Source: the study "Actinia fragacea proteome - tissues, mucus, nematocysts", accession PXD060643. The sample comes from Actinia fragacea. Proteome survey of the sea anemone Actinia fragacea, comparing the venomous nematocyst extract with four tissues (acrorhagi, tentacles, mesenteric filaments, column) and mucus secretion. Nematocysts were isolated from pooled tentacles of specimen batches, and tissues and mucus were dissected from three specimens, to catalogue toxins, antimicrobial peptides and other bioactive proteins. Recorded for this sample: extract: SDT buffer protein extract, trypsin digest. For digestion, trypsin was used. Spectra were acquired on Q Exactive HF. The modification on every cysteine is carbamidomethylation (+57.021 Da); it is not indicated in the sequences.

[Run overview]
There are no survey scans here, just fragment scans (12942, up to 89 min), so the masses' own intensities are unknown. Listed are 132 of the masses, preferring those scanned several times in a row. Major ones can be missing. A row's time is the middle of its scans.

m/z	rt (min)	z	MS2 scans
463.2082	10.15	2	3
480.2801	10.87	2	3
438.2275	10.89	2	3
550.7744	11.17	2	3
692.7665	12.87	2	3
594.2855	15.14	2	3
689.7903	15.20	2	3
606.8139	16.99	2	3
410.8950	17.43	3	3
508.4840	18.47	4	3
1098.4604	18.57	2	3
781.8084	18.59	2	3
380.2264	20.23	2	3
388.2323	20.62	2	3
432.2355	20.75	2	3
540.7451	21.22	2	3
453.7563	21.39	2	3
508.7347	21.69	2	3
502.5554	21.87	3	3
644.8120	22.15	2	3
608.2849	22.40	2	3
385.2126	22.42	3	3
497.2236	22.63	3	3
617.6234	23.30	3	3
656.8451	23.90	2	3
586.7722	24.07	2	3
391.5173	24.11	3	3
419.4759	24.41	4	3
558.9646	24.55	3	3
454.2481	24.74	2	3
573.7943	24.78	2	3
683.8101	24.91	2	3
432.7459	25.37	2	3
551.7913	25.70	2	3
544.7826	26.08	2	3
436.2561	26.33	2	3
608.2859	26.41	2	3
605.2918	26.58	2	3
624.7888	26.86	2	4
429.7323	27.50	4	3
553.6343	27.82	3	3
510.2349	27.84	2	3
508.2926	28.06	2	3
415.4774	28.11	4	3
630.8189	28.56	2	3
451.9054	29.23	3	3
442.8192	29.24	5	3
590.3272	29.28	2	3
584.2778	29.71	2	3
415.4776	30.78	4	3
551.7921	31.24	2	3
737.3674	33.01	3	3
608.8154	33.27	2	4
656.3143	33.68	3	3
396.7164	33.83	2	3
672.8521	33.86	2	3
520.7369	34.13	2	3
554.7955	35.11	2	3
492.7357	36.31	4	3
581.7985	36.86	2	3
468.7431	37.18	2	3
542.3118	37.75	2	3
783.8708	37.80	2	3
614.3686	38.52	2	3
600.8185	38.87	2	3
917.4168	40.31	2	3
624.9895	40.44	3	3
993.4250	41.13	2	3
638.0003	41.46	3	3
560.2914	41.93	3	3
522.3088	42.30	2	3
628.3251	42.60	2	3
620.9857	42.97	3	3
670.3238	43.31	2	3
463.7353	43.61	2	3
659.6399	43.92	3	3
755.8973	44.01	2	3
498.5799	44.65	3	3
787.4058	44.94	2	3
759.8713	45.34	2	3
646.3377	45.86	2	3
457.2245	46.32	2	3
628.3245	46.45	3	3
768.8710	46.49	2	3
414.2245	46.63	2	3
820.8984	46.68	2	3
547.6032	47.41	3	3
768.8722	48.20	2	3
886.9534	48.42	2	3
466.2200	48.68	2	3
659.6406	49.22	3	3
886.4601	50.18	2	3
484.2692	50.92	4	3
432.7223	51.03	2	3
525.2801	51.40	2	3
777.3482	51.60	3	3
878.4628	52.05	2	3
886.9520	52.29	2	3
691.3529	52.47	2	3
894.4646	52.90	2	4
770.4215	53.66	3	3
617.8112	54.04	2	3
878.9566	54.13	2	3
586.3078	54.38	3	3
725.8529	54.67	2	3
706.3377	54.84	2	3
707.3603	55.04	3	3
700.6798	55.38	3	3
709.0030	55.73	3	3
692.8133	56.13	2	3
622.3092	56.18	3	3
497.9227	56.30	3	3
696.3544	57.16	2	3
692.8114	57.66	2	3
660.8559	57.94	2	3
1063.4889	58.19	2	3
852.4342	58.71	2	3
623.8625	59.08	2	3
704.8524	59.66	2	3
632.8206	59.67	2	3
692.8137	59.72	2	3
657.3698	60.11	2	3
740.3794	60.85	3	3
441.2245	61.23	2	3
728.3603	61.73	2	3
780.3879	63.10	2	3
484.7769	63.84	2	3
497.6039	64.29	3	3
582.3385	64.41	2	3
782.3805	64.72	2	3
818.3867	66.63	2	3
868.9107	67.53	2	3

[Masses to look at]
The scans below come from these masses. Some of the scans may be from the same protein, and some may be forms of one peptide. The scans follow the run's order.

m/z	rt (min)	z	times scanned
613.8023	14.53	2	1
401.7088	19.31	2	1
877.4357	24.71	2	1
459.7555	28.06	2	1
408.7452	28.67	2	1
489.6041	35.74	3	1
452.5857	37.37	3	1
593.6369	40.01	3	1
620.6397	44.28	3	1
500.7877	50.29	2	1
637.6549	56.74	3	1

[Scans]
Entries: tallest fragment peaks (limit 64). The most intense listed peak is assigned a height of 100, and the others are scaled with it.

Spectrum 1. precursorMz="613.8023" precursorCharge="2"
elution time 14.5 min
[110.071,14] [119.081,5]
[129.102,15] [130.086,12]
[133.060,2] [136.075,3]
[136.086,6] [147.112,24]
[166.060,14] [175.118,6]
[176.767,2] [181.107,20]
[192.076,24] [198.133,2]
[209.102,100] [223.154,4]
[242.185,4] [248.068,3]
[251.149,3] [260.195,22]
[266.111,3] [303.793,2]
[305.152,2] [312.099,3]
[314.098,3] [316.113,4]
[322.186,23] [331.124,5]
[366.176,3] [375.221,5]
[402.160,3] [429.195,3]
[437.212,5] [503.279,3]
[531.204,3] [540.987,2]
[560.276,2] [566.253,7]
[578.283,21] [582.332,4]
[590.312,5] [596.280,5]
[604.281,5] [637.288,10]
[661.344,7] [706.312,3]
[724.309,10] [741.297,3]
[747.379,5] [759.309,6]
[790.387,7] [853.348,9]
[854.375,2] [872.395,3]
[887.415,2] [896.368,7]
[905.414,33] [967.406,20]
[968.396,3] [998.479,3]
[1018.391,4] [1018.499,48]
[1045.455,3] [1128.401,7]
Best candidate: AHLDEASQDIK
Est. probability: 99%
Source protein: Fascin (LOC116297236, A0A6P8I187, Actinia tenebrosa)
Fragment annotation: 147.112 = y1, 260.195 = y2, 375.221 = y3, 503.279 = y4, 590.312 = y5, 661.344 = y6, 790.387 = y7, 905.414 = y8, 1018.499 = y9, 578.283 = y10^2, 209.102 = b2, 322.186 = b3, 437.212 = b4, 566.253 = b5, 637.288 = b6, 967.406 = b9, 129.102 = y1-H2O, 130.086 = y1-NH3, 242.185 = y2-H2O, 706.312 = b7-H2O, 181.107 = a2, 223.154 = internal HL-CO, 251.149 = internal HL, 316.113 = internal DEA, 331.124 = internal SQD, 366.176 = internal HLD, 402.160 = internal ASQD, 429.195 = internal LDEA, 110.071 = immonium H

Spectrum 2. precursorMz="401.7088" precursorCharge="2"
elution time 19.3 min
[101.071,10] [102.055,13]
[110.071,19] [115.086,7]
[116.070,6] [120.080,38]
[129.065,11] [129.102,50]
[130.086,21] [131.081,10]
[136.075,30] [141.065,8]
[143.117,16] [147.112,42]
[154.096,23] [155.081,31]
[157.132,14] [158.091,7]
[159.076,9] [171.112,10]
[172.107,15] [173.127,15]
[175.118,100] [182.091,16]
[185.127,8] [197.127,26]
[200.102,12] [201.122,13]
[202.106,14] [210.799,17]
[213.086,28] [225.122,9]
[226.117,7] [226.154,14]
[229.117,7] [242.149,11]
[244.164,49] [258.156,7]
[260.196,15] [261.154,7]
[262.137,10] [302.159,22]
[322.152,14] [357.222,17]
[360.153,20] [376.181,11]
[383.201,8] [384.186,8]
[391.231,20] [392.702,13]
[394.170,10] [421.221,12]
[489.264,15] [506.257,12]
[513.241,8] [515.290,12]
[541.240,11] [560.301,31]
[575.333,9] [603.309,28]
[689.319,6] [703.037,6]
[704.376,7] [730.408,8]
Best candidate: QAPDFPK
Est. probability: 98%
Source protein: Uncharacterized protein LOC116290232 (LOC116290232, A0A6P8H9G2, Actinia tenebrosa)
Fragment annotation: 147.112 = y1, 244.164 = y2, 391.231 = y3, 506.257 = y4, 603.309 = y5, 302.159 = y5^2, 200.102 = b2, 129.102 = y1-H2O, 130.086 = y1-NH3, 226.154 = y2-H2O, 182.091 = b2-H2O, 394.170 = b4-H2O, 541.240 = b5-H2O, 101.071 = a1, 172.107 = a2, 392.702 = parent-H2O^2, 360.153 = internal PDF, 120.080 = immonium F

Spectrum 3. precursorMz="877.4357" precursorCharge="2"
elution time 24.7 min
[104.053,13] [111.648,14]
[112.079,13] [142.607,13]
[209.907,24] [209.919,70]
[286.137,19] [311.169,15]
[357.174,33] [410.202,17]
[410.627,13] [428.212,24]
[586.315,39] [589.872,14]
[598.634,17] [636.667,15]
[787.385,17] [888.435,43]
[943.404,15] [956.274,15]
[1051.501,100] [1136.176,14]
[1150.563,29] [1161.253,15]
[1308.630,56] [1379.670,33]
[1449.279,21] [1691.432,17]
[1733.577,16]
Best candidate: TTTAAGTVYTSNPNEVK
Est. probability: 90%
Source protein: Partner of Y14 and mago-like (LOC116286446, A0A6P8H7W1, Actinia tenebrosa)
Fragment annotation: 586.315 = y5, 787.385 = y7, 888.435 = y8, 1051.501 = y9, 1150.563 = y10, 1308.630 = y12, 1379.670 = y13, 286.137 = b3-H2O, 357.174 = b4-H2O, 428.212 = b5-H2O

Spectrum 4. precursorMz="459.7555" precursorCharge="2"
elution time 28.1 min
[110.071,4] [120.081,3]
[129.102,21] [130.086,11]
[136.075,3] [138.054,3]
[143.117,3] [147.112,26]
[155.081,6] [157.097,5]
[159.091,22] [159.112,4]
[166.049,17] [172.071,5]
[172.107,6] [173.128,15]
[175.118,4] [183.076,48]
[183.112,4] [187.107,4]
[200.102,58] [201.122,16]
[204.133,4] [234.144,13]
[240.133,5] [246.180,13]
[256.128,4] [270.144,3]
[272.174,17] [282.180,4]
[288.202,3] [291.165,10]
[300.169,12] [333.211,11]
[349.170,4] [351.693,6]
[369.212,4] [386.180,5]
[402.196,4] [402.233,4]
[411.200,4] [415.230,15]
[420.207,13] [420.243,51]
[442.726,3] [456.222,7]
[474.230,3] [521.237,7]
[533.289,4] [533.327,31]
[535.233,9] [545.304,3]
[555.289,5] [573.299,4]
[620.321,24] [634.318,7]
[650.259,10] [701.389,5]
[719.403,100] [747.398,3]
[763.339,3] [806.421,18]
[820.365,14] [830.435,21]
Best candidate: AQWISSVK
Est. probability: 99%
Source protein: Uncharacterized protein LOC116290232 (LOC116290232, A0A6P8H9G2, Actinia tenebrosa)
Fragment annotation: 147.112 = y1, 246.180 = y2, 333.211 = y3, 420.243 = y4, 533.327 = y5, 719.403 = y6, 200.102 = b2, 386.180 = b3, 129.102 = y1-H2O, 130.086 = y1-NH3, 402.233 = y4-H2O, 701.389 = y6-H2O, 351.693 = y6-NH3^2, 830.435 = y7-NH3, 415.230 = y7-H2O^2, 183.076 = b2-NH3, 172.107 = a2, 159.112 = internal SV-CO, 173.128 = internal IS-CO, 183.112 = internal IS-H2O, 187.107 = internal SV, 201.122 = internal IS, 272.174 = internal WI-CO, 300.169 = internal WI, 474.230 = internal WISS, 159.091 = immonium W

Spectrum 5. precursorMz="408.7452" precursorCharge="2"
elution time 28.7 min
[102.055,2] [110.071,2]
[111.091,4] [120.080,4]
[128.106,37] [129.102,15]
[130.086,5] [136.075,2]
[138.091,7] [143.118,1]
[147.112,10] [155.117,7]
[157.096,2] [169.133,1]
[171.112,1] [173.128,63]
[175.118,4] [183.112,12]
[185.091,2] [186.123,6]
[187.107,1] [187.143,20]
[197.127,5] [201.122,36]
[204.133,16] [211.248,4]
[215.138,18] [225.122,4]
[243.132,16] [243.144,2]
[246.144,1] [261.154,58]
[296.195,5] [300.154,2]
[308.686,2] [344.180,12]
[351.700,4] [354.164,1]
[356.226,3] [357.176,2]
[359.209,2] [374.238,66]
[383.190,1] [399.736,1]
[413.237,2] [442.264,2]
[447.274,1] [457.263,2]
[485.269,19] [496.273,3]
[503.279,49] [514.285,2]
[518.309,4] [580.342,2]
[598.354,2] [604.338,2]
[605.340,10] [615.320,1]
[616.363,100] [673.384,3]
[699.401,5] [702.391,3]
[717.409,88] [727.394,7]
Best candidate: VTLELGGK
Est. probability: 98%
Source protein: Aldehyde dehydrogenase, mitochondrial-like (LOC116289167, A0A6P8H691, Actinia tenebrosa)
Fragment annotation: 147.112 = y1, 204.133 = y2, 261.154 = y3, 374.238 = y4, 503.279 = y5, 616.363 = y6, 308.686 = y6^2, 717.409 = y7, 359.209 = y7^2, 201.122 = b2, 129.102 = y1-H2O, 130.086 = y1-NH3, 186.123 = y2-H2O, 187.107 = y2-NH3, 243.144 = y3-H2O, 356.226 = y4-H2O, 485.269 = y5-H2O, 598.354 = y6-H2O, 699.401 = y7-H2O, 183.112 = b2-H2O, 296.195 = b3-H2O, 173.128 = a2, 399.736 = parent-H2O^2, 143.118 = internal LG-CO, 171.112 = internal LG, 187.143 = internal TL-CO, 197.127 = internal TL-H2O, 215.138 = internal TL, 225.122 = internal LE-H2O, 243.132 = internal LE, 300.154 = internal ELG, 344.180 = internal TLE, 357.176 = internal ELGG, 413.237 = internal LELG, 457.263 = internal TLEL, 102.055 = immonium E

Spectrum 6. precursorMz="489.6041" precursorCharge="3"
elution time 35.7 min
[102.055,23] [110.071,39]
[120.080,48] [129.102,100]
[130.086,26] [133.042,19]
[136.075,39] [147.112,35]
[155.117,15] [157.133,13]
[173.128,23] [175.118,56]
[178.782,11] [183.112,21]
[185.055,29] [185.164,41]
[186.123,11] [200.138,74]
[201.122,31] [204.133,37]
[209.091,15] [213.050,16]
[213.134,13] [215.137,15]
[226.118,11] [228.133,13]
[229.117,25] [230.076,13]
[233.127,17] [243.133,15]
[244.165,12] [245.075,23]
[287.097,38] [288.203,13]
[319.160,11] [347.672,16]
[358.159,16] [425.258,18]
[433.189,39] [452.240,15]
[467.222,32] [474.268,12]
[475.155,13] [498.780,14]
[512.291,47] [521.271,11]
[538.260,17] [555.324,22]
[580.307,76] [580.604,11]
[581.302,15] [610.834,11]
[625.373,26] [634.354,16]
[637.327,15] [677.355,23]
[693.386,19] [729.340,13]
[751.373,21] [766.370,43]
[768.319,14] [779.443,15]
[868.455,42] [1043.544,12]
Best candidate: LDELKNELSHLR
Est. probability: 99%
Source protein: Large ribosomal subunit protein uL29 (LOC116294964, A0A6P8I0W4, Actinia tenebrosa)
Fragment annotation: 175.118 = y1, 288.203 = y2, 425.258 = y3, 213.134 = y3^2, 512.291 = y4, 625.373 = y5, 868.455 = y7, 498.780 = y8^2, 555.324 = y9^2, 677.355 = y11^2, 229.117 = b2, 358.159 = b3, 610.834 = y10-H2O^2, 581.302 = b10-H2O^2, 201.122 = a2, 467.222 = internal ELSH, 102.055 = immonium E, 110.071 = immonium H

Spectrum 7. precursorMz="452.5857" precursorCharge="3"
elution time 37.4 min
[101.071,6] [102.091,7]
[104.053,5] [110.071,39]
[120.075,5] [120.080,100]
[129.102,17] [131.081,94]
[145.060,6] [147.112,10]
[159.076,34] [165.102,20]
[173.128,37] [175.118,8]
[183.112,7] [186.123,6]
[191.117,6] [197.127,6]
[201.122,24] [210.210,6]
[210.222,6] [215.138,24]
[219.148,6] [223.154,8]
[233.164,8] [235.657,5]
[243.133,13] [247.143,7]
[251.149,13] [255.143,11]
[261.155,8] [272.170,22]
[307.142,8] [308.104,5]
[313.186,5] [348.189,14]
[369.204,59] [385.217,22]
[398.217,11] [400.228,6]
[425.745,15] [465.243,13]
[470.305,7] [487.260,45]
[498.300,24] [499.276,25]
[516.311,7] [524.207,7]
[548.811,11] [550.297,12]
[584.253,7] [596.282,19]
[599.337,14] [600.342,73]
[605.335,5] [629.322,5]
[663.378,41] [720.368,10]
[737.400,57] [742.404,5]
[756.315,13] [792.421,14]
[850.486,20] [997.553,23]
Best candidate: SATVFLHLSQPR
Est. probability: 99%
Source protein: FK506-binding protein 5-like (LOC116290839, A0A6P8HFQ2, Actinia tenebrosa)
Fragment annotation: 175.118 = y1, 272.170 = y2, 400.228 = y3, 487.260 = y4, 600.342 = y5, 737.400 = y6, 369.204 = y6^2, 850.486 = y7, 425.745 = y7^2, 997.553 = y8, 499.276 = y8^2, 548.811 = y9^2, 599.337 = y10^2, 159.076 = b2, 255.143 = y2-NH3, 720.368 = y6-NH3, 131.081 = a2, 173.128 = internal TV-CO, 183.112 = internal TV-H2O, 201.122 = internal TV, 219.148 = internal VF-CO, 223.154 = internal LH-CO, 247.143 = internal VF, 251.149 = internal LH, 348.189 = internal TVF, 398.217 = internal FLH, 101.071 = immonium Q, 110.071 = immonium H, 120.080 = immonium F

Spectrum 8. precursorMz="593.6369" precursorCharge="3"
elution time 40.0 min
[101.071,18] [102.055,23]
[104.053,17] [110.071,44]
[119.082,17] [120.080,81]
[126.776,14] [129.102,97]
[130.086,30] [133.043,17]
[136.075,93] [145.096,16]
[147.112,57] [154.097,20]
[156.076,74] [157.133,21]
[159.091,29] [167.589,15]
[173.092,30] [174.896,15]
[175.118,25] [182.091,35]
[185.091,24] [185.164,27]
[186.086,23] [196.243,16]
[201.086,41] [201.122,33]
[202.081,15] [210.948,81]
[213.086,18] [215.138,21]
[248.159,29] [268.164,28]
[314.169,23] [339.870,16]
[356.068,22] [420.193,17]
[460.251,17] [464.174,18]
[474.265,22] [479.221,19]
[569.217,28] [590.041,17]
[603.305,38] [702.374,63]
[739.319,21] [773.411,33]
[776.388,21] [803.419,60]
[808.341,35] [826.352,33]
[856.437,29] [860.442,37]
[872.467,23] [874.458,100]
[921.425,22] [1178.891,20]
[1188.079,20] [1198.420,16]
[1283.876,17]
Best candidate: no peptide assigned

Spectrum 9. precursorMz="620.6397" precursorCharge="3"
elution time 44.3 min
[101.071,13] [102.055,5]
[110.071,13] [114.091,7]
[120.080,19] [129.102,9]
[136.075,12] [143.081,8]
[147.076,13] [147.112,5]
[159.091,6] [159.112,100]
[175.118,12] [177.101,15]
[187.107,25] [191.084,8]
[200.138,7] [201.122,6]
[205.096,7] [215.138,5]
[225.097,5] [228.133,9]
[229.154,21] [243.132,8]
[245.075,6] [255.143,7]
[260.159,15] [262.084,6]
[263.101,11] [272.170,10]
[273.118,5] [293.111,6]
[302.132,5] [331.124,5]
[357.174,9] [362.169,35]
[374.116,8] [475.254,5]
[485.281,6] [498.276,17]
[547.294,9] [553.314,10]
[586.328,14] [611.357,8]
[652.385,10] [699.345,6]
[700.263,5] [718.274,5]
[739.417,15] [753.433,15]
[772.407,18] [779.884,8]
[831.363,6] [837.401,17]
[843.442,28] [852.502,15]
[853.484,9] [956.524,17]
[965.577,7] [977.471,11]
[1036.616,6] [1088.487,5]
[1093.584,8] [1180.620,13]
Best candidate: SVDSQYSHLAWTNVPR
Est. probability: 99%
Source protein: thioredoxin-dependent peroxiredoxin (LOC116290923, A0A6P8HMN3, Actinia tenebrosa)
Fragment annotation: 175.118 = y1, 272.170 = y2, 485.281 = y4, 586.328 = y5, 772.407 = y6, 843.442 = y7, 956.524 = y8, 1093.584 = y9, 547.294 = y9^2, 1180.620 = y10, 779.884 = y13^2, 837.401 = y14^2, 187.107 = b2, 302.132 = b3, 1088.487 = b10, 255.143 = y2-NH3, 159.112 = a2, 225.097 = internal SH, 331.124 = internal DSQ, 101.071 = immonium Q, 110.071 = immonium H, 136.075 = immonium Y, 159.091 = immonium W

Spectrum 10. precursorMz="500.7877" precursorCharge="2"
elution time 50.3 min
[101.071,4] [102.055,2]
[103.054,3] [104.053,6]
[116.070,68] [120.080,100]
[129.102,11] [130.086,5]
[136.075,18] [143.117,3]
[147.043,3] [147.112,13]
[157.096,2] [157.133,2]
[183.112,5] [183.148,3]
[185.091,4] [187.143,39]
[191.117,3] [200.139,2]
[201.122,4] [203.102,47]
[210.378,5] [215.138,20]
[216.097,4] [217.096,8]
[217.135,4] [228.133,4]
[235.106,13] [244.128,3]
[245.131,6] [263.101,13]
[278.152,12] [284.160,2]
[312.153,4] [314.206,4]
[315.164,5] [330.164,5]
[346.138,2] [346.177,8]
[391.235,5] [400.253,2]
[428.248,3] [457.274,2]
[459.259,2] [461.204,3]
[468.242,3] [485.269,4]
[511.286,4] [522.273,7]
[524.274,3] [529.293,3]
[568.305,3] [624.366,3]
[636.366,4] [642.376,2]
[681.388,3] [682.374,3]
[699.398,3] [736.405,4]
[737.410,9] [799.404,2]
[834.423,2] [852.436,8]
Best candidate: TIVTNIGVSP
Est. probability: 99%
Source protein: Uncharacterized protein LOC116290232 (LOC116290232, A0A6P8H9G2, Actinia tenebrosa)
Fragment annotation: 116.070 = y1, 203.102 = y2, 215.138 = b2, 314.206 = b3, 529.293 = b5, 642.376 = b6, 699.398 = b7, 185.091 = y2-H2O, 284.160 = y3-H2O, 568.305 = y6-H2O, 511.286 = b5-H2O, 624.366 = b6-H2O, 681.388 = b7-H2O, 682.374 = b7-NH3, 187.143 = a2, 244.128 = internal GVS, 315.164 = internal VTN, 428.248 = internal IVTN

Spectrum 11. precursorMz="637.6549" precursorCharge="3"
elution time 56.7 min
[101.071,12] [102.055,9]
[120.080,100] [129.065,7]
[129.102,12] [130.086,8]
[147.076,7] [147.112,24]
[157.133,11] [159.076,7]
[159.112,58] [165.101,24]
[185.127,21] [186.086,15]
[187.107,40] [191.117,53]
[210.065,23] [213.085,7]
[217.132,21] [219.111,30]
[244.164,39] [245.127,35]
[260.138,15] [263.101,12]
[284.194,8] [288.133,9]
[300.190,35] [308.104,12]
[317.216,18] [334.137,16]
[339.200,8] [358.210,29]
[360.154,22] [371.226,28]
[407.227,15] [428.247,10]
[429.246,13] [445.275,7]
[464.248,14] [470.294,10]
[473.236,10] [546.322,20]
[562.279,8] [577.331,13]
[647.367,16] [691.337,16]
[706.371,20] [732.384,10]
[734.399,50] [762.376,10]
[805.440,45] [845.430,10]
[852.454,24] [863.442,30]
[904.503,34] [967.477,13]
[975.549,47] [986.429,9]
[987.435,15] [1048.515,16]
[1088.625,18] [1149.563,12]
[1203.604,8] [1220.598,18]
Best candidate: AFDPFLATGQESTTQGLK
Est. probability: 99%
Source protein: Uncharacterized protein LOC116290232 (LOC116290232, A0A6P8H9G2, Actinia tenebrosa)
Fragment annotation: 147.112 = y1, 317.216 = y3, 159.112 = y3^2, 445.275 = y4, 546.322 = y5, 647.367 = y6, 734.399 = y7, 863.442 = y8, 1149.563 = y11, 1220.598 = y12, 219.111 = b2, 334.137 = b3, 691.337 = b6, 762.376 = b7, 1048.515 = b10, 129.102 = y1-H2O, 130.086 = y1-NH3, 300.190 = y3-NH3, 428.247 = y4-NH3, 191.117 = a2, 157.133 = internal LA-CO, 159.076 = internal TG, 185.127 = internal LA, 186.086 = internal GQ, 213.085 = internal DP, 217.132 = internal PF-CO, 245.127 = internal PF, 263.101 = internal FD, 358.210 = internal PFL, 360.154 = internal FDP, 429.246 = internal PFLA, 473.236 = internal DPFL, 101.071 = immonium Q, 102.055 = immonium E, 120.080 = immonium F

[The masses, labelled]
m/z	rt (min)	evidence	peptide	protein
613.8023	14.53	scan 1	AHLDEASQDIK	Fascin (A0A6P8I187)
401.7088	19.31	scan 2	QAPDFPK	Uncharacterized protein LOC116290232 (A0A6P8H9G2)
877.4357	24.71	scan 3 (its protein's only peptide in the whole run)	TTTAAGTVYTSNPNEVK	Partner of Y14 and mago-like (A0A6P8H7W1) (rests on one peptide)
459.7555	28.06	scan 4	AQWISSVK	Uncharacterized protein LOC116290232 (A0A6P8H9G2)
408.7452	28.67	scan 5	VTLELGGK	Aldehyde dehydrogenase, mitochondrial-like (A0A6P8H691)
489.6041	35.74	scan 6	LDELKNELSHLR	Large ribosomal subunit protein uL29 (A0A6P8I0W4)
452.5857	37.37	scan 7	SATVFLHLSQPR	FK506-binding protein 5-like (A0A6P8HFQ2)
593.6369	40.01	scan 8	not assigned	-
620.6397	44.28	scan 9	SVDSQYSHLAWTNVPR	thioredoxin-dependent peroxiredoxin (A0A6P8HMN3)
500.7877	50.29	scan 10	TIVTNIGVSP	Uncharacterized protein LOC116290232 (A0A6P8H9G2)
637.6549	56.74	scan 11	AFDPFLATGQESTTQGLK	Uncharacterized protein LOC116290232 (A0A6P8H9G2)

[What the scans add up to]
- Scans 2, 4, 10 and 11: 4 peptides of Uncharacterized protein LOC116290232 (LOC116290232, A0A6P8H9G2, Actinia tenebrosa). These scans cover residues 16-23, 31-40, 97-103 and 119-136 of its 236 residues.